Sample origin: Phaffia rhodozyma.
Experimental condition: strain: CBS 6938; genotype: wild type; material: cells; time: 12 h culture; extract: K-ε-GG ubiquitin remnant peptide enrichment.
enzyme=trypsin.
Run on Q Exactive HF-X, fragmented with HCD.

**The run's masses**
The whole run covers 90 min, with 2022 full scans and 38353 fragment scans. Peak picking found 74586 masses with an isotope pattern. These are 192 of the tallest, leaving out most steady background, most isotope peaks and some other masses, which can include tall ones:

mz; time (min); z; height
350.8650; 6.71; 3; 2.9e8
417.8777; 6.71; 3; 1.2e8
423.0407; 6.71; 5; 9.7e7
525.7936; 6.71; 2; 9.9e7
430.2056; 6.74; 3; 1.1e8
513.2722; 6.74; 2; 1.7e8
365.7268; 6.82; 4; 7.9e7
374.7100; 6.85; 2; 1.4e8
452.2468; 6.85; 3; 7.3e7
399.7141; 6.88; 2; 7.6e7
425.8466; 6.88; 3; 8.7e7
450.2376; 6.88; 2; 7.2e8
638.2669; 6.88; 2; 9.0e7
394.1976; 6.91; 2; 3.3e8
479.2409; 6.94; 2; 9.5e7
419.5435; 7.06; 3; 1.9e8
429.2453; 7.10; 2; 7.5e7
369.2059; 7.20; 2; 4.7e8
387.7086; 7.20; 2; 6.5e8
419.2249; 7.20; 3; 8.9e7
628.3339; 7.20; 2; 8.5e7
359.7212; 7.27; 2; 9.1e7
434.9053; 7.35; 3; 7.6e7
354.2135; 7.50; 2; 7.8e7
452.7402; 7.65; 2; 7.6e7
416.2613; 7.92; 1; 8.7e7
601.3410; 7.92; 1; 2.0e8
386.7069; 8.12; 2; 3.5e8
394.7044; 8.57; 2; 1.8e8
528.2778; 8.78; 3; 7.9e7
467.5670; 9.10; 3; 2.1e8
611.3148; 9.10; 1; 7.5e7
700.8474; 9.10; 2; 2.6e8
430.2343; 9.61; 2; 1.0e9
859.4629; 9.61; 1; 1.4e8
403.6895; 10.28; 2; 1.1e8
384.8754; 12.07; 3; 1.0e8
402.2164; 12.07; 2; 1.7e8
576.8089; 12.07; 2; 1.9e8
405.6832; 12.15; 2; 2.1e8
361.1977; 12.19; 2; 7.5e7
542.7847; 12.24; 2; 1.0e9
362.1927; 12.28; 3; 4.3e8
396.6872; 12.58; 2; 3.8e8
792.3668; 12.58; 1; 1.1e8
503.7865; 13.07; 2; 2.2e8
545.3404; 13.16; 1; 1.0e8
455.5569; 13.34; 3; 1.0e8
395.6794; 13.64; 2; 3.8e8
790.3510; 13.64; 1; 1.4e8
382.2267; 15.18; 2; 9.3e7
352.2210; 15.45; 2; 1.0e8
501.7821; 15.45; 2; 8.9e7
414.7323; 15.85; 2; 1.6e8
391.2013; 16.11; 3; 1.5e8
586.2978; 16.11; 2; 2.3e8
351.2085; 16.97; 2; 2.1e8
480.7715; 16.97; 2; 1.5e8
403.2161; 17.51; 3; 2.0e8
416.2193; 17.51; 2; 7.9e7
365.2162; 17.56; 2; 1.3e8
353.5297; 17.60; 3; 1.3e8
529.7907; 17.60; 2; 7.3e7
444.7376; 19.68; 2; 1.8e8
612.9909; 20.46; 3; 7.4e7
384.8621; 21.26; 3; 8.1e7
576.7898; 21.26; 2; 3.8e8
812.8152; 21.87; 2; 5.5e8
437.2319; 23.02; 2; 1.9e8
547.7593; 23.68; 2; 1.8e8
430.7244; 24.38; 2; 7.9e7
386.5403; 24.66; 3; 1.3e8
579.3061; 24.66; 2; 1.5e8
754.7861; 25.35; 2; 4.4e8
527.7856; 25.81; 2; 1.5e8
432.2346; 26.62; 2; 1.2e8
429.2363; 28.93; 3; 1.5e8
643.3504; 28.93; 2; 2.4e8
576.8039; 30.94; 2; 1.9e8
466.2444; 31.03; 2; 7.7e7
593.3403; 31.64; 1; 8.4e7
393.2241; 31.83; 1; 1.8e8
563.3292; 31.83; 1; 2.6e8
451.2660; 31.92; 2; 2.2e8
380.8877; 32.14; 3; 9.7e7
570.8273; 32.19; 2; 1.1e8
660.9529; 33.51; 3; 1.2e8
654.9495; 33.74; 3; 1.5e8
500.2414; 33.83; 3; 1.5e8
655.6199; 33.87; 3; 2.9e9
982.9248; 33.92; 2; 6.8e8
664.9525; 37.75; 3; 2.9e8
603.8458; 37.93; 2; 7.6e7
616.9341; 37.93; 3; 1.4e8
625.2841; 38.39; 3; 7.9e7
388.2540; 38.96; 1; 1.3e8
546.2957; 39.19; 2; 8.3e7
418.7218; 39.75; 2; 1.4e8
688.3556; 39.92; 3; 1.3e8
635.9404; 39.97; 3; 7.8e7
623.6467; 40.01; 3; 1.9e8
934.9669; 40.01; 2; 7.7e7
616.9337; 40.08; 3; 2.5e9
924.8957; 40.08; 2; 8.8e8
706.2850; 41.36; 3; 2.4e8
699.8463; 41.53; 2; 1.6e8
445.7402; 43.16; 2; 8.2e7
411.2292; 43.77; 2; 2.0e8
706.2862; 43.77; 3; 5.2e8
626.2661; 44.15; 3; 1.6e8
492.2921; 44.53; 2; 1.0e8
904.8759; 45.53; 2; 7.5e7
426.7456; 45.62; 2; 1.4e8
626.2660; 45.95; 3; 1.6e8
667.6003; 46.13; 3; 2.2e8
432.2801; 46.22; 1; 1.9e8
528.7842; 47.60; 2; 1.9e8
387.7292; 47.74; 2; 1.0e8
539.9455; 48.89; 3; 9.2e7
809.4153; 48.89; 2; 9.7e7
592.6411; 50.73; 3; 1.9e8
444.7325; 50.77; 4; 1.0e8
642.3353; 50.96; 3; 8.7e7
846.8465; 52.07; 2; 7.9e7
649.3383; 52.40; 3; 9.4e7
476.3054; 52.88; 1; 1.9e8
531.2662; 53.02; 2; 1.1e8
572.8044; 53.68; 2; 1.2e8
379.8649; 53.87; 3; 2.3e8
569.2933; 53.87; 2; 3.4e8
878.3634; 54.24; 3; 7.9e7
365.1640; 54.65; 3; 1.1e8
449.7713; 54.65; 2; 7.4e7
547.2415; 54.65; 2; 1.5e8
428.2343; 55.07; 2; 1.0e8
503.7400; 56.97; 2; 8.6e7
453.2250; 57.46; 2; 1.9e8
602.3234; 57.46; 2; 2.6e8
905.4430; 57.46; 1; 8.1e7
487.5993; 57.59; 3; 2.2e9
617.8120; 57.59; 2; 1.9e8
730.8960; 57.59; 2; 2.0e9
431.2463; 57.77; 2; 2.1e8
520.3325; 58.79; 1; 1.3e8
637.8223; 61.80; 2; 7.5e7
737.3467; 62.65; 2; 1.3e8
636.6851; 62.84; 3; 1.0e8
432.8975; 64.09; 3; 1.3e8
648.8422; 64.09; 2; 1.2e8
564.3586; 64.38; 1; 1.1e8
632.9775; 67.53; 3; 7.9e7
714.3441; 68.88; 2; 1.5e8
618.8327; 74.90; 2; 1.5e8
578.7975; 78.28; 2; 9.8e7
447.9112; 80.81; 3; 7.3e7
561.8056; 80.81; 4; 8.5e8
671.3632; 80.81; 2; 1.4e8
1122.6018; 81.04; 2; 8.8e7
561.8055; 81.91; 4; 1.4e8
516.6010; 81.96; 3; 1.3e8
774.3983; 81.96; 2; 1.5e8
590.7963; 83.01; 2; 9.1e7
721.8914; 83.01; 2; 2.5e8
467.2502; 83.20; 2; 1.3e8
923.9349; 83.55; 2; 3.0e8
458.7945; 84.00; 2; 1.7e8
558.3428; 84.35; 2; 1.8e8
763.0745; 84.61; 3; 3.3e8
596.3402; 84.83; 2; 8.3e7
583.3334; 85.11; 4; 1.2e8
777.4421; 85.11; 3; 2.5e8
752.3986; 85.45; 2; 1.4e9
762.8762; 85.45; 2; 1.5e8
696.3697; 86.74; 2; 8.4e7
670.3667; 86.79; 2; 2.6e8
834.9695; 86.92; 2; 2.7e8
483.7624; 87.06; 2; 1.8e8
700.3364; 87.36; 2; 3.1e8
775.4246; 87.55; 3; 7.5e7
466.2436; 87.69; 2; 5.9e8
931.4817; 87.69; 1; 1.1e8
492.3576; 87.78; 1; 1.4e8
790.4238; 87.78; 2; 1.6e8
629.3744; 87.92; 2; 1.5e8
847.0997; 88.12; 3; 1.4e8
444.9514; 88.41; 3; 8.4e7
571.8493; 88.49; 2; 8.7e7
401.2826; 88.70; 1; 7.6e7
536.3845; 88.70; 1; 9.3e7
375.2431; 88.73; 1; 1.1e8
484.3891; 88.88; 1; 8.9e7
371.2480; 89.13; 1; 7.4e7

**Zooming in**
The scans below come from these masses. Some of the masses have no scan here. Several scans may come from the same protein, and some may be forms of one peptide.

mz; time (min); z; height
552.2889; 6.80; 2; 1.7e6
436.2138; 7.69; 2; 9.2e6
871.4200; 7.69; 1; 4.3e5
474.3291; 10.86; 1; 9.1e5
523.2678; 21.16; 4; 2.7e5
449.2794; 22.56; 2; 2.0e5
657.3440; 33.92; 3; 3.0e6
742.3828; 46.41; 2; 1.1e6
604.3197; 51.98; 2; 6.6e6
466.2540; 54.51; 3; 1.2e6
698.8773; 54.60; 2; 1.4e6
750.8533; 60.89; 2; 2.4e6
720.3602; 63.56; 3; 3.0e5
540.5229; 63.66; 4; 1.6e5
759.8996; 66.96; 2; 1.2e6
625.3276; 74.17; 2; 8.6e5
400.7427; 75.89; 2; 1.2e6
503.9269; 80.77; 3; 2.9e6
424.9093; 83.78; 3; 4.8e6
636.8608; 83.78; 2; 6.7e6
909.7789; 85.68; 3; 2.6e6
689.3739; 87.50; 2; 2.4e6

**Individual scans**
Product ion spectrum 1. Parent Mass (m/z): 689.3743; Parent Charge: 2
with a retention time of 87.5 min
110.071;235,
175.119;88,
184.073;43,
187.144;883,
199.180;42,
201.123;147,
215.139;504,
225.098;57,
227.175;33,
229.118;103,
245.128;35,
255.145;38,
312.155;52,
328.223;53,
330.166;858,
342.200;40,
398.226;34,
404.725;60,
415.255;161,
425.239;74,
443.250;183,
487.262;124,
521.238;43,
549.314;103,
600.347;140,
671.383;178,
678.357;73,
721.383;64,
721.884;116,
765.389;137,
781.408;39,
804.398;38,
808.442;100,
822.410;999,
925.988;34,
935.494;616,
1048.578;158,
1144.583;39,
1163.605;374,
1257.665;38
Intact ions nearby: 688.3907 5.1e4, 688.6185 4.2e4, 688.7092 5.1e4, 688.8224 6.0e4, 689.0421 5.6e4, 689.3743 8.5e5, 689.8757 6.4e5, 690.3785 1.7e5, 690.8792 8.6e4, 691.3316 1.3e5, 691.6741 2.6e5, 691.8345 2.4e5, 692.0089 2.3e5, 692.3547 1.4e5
Sequence: TLDILGSEFNLR
Estimated confidence: 0.99
Competing matches: none
Ion assignments: y1 175.119, a2 187.144, IL-28 internal 199.180, LD-28 internal 201.123, b2 215.139, IL internal 227.175, LD internal 229.118, b3-18 312.155, b3 330.166, LDI internal 342.200, a4 415.255, b4-18 425.239, b4 443.250, y4 549.314, y5 678.357, y6 765.389, y7-18 804.398, y7 822.410, y8 935.494, y9 1048.578, y10 1163.605

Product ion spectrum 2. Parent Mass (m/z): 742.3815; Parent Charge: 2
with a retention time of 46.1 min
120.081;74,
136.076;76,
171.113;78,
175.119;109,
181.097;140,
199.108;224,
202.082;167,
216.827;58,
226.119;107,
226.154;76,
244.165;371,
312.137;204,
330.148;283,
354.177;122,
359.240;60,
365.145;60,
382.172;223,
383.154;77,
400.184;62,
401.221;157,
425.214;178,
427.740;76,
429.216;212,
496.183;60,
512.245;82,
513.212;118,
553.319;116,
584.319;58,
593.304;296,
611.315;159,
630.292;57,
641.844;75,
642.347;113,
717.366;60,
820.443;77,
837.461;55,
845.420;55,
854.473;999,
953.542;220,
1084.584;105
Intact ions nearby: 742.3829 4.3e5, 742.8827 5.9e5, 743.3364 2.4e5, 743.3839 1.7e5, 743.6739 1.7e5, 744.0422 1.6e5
Sequence: SNPTMVPQQASVPK
Estimated confidence: 0.90
Competing matches: none
Ion assignments: PT-28 internal 171.113, PT-18 internal 181.097, PT internal 199.108, b2 202.082, PQ internal 226.119, y2-18 226.154, y2 244.165, PTM-18 internal 312.137, PTM internal 330.148, PQQ internal 354.177, b4-18 382.172, b4-17 383.154, b4 400.184, PQQA internal 425.214, y8^2 427.740, PTMV internal 429.216, PQQAS internal 512.245, b5-18 513.212, y11-18^2 584.319, PQQASV internal 611.315, b6 630.292, y12^2 641.844, y12^2 M+1 642.347, y8 854.473, y9 953.542, y10 1084.584

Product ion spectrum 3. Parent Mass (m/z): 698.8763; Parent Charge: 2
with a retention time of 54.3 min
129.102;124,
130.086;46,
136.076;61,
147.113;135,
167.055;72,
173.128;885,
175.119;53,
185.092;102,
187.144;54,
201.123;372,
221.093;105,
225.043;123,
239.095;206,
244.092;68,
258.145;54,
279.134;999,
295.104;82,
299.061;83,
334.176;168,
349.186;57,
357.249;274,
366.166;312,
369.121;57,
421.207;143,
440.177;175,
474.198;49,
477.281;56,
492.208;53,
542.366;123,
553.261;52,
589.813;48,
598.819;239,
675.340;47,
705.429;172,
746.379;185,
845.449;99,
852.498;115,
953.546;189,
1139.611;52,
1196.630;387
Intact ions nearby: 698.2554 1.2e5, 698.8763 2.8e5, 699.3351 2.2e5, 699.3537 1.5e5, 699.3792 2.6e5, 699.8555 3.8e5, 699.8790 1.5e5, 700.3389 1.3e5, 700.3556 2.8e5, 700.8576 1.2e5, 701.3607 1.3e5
Sequence: SLGGETFYGKPLK
Estimated confidence: 0.99
Competing matches: none
Ion assignments: y1-18 129.102, y1-17 130.086, imm. Y 136.076, y1 147.113, a2 173.128, b2 201.123, YG internal 221.093, GGE internal 244.092, b3 258.145, YGK internal 349.186, y3 357.249, y8^2 477.281, y5 542.366, y11-18^2 589.813, y11^2 598.819, y6 705.429, y7 852.498, y8 953.546, y10 1139.611, y11 1196.630

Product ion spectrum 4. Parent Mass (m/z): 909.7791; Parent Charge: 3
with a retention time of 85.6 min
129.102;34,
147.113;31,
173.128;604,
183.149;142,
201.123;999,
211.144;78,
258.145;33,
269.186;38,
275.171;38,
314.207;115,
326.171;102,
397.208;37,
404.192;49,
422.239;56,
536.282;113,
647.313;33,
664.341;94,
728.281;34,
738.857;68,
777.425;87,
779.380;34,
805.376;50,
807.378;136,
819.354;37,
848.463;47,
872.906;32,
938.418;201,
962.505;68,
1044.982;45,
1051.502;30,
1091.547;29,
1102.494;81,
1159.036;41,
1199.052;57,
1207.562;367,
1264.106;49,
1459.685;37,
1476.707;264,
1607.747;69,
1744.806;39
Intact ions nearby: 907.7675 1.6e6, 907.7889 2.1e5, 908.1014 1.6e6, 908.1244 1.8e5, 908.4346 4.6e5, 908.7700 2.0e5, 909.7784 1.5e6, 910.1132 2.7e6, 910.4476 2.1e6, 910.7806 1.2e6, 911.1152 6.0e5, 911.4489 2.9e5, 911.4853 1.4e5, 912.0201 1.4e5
Sequence: TVIPLDASWHMPNSSENALQNFQK
Estimated confidence: 0.99
Competing matches: none
Ion assignments: y1-18 129.102, y1 147.113, a2 173.128, IP-28 internal 183.149, b2 201.123, IP internal 211.144, y2-17 258.145, y2 275.171, b3 314.207, PLD internal 326.171, PLDA internal 397.208, y3 422.239, y4 536.282, y5-17 647.313, y5 664.341, y13^2 738.857, y6 777.425, y21^3 805.376, y7 848.463, y15^2 872.906, y8 962.505, y18^2 1044.982, y9 1091.547, y19^2 1102.494, y20^2 1159.036, y21-17^2 1199.052, y21^2 1207.562, y22^2 1264.106, y13-17 1459.685, y13 1476.707, y14 1607.747, y15 1744.806

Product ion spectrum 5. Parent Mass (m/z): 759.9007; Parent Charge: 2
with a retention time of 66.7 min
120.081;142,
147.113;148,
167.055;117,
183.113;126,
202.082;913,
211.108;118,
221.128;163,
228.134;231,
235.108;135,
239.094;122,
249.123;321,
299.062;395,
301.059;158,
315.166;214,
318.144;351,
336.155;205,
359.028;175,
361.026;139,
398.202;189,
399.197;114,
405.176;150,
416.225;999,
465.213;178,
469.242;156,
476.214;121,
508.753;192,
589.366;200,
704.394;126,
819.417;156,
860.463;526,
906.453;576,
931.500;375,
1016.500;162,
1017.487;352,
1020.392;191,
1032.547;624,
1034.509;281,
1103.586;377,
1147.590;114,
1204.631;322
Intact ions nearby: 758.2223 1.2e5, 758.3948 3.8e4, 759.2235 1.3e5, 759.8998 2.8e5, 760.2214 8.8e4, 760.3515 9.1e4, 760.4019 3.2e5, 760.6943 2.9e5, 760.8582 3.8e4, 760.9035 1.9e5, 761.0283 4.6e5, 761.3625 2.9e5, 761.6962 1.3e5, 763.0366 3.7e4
Sequence: SNLTATATPFVPSGR
Estimated confidence: 0.90
Competing matches: none
Ion assignments: imm. F 120.081, b2 202.082, NL internal 228.134, b3 315.166, b4-18 398.202, y4-17 399.197, y4 416.225, b5-18 469.242, y8 860.463, y9 931.500, y10 1032.547, y12 1204.631

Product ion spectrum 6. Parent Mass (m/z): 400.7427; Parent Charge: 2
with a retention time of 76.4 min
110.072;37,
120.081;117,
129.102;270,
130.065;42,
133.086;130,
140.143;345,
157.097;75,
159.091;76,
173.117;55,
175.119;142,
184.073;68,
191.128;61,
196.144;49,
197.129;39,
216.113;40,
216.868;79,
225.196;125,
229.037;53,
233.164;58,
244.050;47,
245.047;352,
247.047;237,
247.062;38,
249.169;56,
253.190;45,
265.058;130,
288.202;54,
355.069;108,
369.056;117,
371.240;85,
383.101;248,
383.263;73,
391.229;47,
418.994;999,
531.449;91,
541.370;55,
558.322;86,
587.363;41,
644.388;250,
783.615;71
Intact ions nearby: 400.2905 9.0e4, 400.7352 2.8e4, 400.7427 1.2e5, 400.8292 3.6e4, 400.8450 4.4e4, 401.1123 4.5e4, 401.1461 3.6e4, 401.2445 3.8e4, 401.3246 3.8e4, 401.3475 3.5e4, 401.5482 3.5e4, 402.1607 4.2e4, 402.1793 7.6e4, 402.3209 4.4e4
Sequence: GVGWILR
Estimated confidence: 0.50
Competing matches: none
Ion assignments: a2 129.102, b2 157.097, imm. W 159.091, y1 175.119, y2 288.202, y4 587.363, y5 644.388

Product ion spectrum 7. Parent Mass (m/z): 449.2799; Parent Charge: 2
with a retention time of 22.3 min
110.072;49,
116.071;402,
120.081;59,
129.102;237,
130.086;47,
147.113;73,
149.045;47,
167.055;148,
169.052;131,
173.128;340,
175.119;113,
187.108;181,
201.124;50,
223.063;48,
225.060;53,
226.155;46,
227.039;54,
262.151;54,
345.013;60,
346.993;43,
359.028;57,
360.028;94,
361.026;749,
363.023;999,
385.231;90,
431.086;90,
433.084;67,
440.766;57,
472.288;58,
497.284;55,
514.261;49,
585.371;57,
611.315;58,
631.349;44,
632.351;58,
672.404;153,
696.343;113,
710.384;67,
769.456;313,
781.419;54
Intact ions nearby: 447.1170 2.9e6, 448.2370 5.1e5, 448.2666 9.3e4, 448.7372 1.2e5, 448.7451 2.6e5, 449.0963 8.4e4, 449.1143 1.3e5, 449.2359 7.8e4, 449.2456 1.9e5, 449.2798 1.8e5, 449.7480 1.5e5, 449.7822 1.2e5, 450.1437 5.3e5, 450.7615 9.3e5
Sequence: KPSLISPR
Estimated confidence: 0.95
Competing matches: none
Ion assignments: y1 175.119, b2 226.155, y7^2 385.231, parent-17^2 440.766, y4 472.288, y5 585.371, y6 672.404, y7 769.456

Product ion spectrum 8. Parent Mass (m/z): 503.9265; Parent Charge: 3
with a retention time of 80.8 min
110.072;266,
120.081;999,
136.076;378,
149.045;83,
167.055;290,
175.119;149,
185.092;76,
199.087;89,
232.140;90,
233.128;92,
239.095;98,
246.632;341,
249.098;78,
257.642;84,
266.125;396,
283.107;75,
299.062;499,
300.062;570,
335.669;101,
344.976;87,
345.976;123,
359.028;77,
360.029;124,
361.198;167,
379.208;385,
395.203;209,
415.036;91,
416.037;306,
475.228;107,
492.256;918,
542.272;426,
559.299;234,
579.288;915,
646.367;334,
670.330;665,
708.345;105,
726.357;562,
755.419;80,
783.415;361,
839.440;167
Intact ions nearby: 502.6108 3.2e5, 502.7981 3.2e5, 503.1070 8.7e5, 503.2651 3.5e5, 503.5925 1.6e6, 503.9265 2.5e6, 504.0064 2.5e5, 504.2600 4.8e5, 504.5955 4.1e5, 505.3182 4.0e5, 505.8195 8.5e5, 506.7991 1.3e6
Sequence: HQLYQLFSPYGR via the M+1 peak
Estimated confidence: 0.99
Competing matches: none
Ion assignments: imm. H 110.072, imm. F 120.081, imm. Y 136.076, y1 175.119, SP internal 185.092, y2 232.140, y4^2 246.632, b2-17 249.098, b2 266.125, b5^2 335.669, b3-18 361.198, b3 379.208, y3 395.203, y4-17 475.228, y4 492.256, b4 542.272, y5 579.288, b5 670.330, y6-18 708.345, y6 726.357, a6 755.419, b6 783.415, y7 839.440

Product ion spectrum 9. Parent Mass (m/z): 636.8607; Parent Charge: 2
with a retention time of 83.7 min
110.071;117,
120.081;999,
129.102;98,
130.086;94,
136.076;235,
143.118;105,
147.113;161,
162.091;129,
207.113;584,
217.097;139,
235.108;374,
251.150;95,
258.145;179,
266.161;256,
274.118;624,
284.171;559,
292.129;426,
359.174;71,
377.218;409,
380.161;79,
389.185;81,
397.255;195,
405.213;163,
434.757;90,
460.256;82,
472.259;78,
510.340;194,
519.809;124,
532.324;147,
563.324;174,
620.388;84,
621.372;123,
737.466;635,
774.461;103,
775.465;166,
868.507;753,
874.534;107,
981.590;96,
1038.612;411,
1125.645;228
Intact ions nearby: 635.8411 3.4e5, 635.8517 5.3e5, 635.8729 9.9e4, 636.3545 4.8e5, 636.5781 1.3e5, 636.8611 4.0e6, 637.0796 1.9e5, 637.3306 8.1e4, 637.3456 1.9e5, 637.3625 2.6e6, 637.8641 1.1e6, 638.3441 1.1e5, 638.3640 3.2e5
Sequence: FSGLMVQLLHK
Estimated confidence: 0.99
Competing matches: none
Ion assignments: imm. H 110.071, imm. F 120.081, y1-18 129.102, y1-17 130.086, y1 147.113, a2 207.113, b2-18 217.097, b2 235.108, LH internal 251.150, SGL internal 258.145, y2-18 266.161, b3-18 274.118, y2 284.171, b3 292.129, MVQ internal 359.174, a4 377.218, SGLM internal 389.185, y3 397.255, b4 405.213, y7^2 434.757, LMVQ internal 472.259, y4 510.340, y9^2 519.809, y10^2 563.324, y5-17 621.372, y6 737.466, y7 868.507, y8 981.590, y9 1038.612, y10 1125.645

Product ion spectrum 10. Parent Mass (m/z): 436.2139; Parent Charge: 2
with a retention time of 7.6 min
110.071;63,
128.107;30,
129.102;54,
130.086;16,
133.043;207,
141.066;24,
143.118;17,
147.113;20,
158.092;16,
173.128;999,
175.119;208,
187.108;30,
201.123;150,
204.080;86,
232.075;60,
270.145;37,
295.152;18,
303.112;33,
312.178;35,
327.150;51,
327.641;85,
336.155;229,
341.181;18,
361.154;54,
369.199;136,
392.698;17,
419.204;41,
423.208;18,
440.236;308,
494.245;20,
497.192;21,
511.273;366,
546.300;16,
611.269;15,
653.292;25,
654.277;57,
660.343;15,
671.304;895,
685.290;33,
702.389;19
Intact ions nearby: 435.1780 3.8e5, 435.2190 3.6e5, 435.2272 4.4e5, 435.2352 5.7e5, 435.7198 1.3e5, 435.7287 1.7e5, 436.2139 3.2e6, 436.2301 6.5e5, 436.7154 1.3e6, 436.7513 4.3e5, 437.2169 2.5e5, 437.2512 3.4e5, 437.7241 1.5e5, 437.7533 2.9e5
Sequence: SIC[Carbamidomethyl]AAGHR
Estimated confidence: 0.99
Competing matches: none
Ion assignments: imm. H 110.071, imm. C(cam) 133.043, y1-17 158.092, a2 173.128, y1 175.119, b2 201.123, C[Carbamidomethyl]A-28 internal 204.080, C[Carbamidomethyl]A internal 232.075, y2-17 295.152, C[Carbamidomethyl]AA internal 303.112, y2 312.178, y6-17^2 327.641, y6^2 336.155, b3 361.154, y3 369.199, y7^2 392.698, y4-17 423.208, y4 440.236, y5-17 494.245, y5 511.273, y6-17 654.277, y6 671.304

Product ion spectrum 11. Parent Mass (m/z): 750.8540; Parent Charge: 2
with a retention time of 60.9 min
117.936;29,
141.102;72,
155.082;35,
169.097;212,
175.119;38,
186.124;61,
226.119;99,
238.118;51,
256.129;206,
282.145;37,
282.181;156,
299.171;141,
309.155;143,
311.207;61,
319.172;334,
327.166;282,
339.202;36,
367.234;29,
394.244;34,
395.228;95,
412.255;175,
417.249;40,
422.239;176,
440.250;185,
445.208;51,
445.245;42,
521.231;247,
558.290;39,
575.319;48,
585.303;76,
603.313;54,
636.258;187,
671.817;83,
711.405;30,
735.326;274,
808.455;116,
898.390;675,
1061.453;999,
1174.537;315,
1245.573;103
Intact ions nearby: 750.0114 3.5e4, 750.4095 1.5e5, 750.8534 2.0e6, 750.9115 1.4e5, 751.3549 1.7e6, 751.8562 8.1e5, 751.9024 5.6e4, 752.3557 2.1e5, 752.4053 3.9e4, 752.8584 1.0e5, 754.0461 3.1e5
Sequence: TGPALYYVDSDGSR
Estimated confidence: 0.99
Competing matches: none
Ion assignments: PA-28 internal 141.102, GP internal 155.082, PA internal 169.097, y1 175.119, GPA internal 226.119, b3-18 238.118, b3 256.129, PAL internal 282.181, a4 299.171, b4-18 309.155, y3 319.172, b4 327.166, GPAL internal 339.202, a5 412.255, b5-18 422.239, b5 440.250, PALY internal 445.245, y5 521.231, a6 575.319, b6-18 585.303, b6 603.313, y6 636.258, y12^2 671.817, y7 735.326, y8 898.390, y9 1061.453, y10 1174.537, y11 1245.573

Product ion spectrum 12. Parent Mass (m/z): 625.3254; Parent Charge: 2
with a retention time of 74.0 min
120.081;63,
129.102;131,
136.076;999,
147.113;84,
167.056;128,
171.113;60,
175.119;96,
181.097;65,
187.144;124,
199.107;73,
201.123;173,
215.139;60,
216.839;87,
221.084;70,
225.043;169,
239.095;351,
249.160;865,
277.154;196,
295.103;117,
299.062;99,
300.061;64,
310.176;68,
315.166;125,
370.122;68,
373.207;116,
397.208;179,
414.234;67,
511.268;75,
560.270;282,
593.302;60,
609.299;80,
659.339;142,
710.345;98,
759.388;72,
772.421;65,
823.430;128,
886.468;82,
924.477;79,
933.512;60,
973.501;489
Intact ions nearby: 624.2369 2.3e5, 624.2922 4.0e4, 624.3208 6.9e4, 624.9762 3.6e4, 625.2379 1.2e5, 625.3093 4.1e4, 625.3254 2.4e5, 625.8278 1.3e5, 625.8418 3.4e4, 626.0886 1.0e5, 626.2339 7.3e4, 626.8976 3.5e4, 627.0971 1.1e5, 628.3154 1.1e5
Sequence: YLSNLVYSYK
Estimated confidence: 0.99
Competing matches: none
Ion assignments: y1-18 129.102, imm. Y 136.076, y1 147.113, LS internal 201.123, a2 249.160, b2 277.154, y2 310.176, LSN internal 315.166, y3 397.208, SNLV internal 414.234, y4 560.270, y5 659.339, y6 772.421, y7 886.468, y8 973.501

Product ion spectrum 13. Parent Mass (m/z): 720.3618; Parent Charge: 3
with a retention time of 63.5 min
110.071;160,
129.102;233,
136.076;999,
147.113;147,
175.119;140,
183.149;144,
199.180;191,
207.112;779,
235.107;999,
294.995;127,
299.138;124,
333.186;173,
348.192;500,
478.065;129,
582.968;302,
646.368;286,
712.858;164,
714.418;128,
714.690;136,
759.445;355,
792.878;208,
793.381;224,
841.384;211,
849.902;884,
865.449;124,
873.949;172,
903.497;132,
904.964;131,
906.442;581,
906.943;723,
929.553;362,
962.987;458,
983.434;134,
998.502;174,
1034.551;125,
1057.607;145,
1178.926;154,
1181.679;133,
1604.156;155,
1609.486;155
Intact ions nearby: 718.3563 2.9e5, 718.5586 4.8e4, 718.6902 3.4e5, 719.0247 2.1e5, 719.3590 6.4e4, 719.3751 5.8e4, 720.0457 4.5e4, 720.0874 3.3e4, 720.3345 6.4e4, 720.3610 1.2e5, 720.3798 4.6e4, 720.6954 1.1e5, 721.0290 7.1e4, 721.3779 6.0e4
Sequence: YALLNC[Carbamidomethyl]DDHQGILAK[GG]TGR
Estimated confidence: 0.99
Competing matches: none
Ion assignments: imm. H 110.071, imm. Y 136.076, y1 175.119, a2 207.112, b2 235.107, y3 333.186, b3 348.192, y5 646.368, y12^2 712.858, parent-17^3 714.690, y6 759.445, b14^2 792.878, b14^2 M+1 793.381, y14-17^2 841.384, y14^2 849.902, y15^2 906.442, y15^2 M+1 906.943, y8 929.553, y16^2 962.987, y17^2 998.502, y9 1057.607

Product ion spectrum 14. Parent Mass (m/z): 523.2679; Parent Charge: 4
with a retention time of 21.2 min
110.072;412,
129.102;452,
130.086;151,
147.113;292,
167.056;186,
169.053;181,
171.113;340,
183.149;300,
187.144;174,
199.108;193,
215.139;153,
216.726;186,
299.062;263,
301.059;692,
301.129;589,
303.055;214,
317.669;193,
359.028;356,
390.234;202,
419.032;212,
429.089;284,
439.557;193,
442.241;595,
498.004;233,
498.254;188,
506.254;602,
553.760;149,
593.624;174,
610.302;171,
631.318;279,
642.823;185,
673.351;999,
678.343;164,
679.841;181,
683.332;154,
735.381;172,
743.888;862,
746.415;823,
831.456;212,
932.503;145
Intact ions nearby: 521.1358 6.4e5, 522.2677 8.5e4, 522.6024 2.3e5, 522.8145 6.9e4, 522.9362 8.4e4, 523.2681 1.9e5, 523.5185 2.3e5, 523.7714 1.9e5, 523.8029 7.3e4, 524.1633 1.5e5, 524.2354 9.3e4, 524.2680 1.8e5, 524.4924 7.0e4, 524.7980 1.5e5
Sequence: TPIGTHQAGSMAHKPAN[Deamidated]GSVK
Estimated confidence: 0.85
Competing matches: none
Ion assignments: imm. H 110.072, y1-18 129.102, y1-17 130.086, y1 147.113, a2 171.113, b2 199.108, y4 390.234, y20^4 498.004, y20^4 M+1 498.254, y18^3 593.624, y19^3 631.318, y13^2 642.823, y7 673.351, y14^2 678.343, b7 735.381

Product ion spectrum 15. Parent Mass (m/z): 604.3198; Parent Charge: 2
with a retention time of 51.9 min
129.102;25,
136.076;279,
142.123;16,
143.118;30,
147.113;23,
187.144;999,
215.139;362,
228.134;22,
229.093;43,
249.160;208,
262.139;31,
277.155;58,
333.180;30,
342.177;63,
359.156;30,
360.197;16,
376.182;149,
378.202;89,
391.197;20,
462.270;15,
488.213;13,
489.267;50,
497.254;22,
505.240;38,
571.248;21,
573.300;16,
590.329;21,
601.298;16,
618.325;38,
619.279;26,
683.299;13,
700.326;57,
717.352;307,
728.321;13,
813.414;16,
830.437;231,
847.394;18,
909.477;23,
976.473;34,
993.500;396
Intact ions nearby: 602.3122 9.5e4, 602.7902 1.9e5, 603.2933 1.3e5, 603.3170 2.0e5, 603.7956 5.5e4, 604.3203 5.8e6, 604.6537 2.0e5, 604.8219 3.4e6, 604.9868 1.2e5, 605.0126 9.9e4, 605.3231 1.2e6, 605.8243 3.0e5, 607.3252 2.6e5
Sequence: TLYINNINDK
Estimated confidence: 0.99
Competing matches: none
Ion assignments: y1-18 129.102, imm. Y 136.076, y1 147.113, a2 187.144, b2 215.139, IN internal 228.134, NN internal 229.093, LY-28 internal 249.160, y2 262.139, LY internal 277.155, INN internal 342.177, y3-17 359.156, y3 376.182, b3 378.202, YIN internal 391.197, y4 489.267, y8^2 497.254, YINN internal 505.240, y6-17 700.326, y6 717.352, y7-17 813.414, y7 830.437, y8-17 976.473, y8 993.500

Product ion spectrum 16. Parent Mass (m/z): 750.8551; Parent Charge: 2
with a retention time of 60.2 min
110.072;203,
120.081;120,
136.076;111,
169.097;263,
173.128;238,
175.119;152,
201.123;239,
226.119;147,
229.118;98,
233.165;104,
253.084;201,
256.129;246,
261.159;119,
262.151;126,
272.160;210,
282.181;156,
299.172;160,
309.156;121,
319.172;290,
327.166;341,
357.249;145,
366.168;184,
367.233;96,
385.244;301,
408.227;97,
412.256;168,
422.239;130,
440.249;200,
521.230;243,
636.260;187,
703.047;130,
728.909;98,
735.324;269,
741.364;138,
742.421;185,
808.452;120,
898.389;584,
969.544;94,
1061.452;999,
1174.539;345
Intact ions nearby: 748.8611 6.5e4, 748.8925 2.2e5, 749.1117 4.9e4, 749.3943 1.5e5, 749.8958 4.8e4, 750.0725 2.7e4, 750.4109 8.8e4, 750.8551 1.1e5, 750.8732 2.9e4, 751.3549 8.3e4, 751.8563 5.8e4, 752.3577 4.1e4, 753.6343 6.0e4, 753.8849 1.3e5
Same precursor as scan 11. Recurring here: scan 11's y1, y3, y5, y6, y7, y8, y9 and y10.
Sequence: TGPALYYVDSDGSR
Estimated confidence: 0.99
Competing matches: none
Ion assignments: imm. Y 136.076, PA internal 169.097, y1 175.119, GPA internal 226.119, b3 256.129, y2 262.151, PAL internal 282.181, a4 299.172, b4-18 309.156, y3 319.172, b4 327.166, a5 412.256, b5-18 422.239, b5 440.249, y5 521.230, y6 636.260, y7 735.324, y8 898.389, y9 1061.452, y10 1174.539

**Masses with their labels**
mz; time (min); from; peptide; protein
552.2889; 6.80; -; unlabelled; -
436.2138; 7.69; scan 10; SIC[Carbamidomethyl]AAGHR; Proteasome subunit beta (A0A0F7SRC5)
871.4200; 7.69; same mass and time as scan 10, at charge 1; SIC[Carbamidomethyl]AAGHR; Proteasome subunit beta (A0A0F7SRC5)
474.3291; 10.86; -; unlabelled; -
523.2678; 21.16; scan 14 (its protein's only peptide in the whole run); TPIGTHQAGSMAHKPAN[Deamidated]GSVK; DNA polymerase alpha subunit B (A0A0F7SKZ1) (rests on one peptide)
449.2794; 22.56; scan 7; KPSLISPR; Mercaptopyruvate sulfurtransferase/thiosulfate sulfurtransferase (A0A0F7SL15)
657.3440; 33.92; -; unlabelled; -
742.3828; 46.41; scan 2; SNPTMVPQQASVPK; Nep1-domain-containing protein (A0A0F7SVA0)
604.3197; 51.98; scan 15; TLYINNINDK; Spliceosomal protein snRNP-U1A/U2B (A0A0F7SHU6)
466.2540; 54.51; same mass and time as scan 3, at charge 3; SLGGETFYGKPLK; Spliceosomal protein snRNP-U1A/U2B (A0A0F7SHU6)
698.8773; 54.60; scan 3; SLGGETFYGKPLK; Spliceosomal protein snRNP-U1A/U2B (A0A0F7SHU6)
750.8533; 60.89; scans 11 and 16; TGPALYYVDSDGSR; Proteasome subunit beta (A0A0F7SRC5)
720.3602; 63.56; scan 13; YALLNC[Carbamidomethyl]DDHQGILAK[GG]TGR; Nep1-domain-containing protein (A0A0F7SVA0)
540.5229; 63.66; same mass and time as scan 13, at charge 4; YALLNC[Carbamidomethyl]DDHQGILAK[GG]TGR; Nep1-domain-containing protein (A0A0F7SVA0)
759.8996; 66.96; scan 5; SNLTATATPFVPSGR; Nep1-domain-containing protein (A0A0F7SVA0)
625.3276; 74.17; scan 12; YLSNLVYSYK; Proteasome subunit beta (A0A0F7SRC5)
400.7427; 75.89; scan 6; GVGWILR (uncertain); RNA helicase (A0A0F7SVN7), if the peptide is right
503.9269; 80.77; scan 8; HQLYQLFSPYGR via the M+1 peak; Spliceosomal protein snRNP-U1A/U2B (A0A0F7SHU6)
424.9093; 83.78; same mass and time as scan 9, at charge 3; FSGLMVQLLHK; Nep1-domain-containing protein (A0A0F7SVA0)
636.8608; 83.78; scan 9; FSGLMVQLLHK; Nep1-domain-containing protein (A0A0F7SVA0)
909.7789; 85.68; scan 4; TVIPLDASWHMPNSSENALQNFQK; Mercaptopyruvate sulfurtransferase/thiosulfate sulfurtransferase (A0A0F7SL15)
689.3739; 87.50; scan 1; TLDILGSEFNLR; RNA helicase (A0A0F7SVN7)

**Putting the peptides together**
- Scans 2, 5, 9 and 13: 4 peptides of Nep1-domain-containing protein (A0A0F7SVA0, Phaffia rhodozyma). These scans cover residues 12-26, 85-98, 140-157 and 212-222 of its 327 residues.
- Scans 3, 8 and 15: 3 peptides of Spliceosomal protein snRNP-U1A/U2B (A0A0F7SHU6, Phaffia rhodozyma). These scans cover residues 7-16, 24-35 and 67-79 of its 157 residues.
- Scans 4 and 7: 2 peptides of Mercaptopyruvate sulfurtransferase/thiosulfate sulfurtransferase (A0A0F7SL15, Phaffia rhodozyma). These scans cover residues 4-11 and 20-43 of its 293 residues.
- Scans 10, 11, 12 and 16: 3 peptides of Proteasome subunit beta (A0A0F7SRC5, Phaffia rhodozyma). These scans cover residues 145-154, 170-183 and 222-229 of its 299 residues.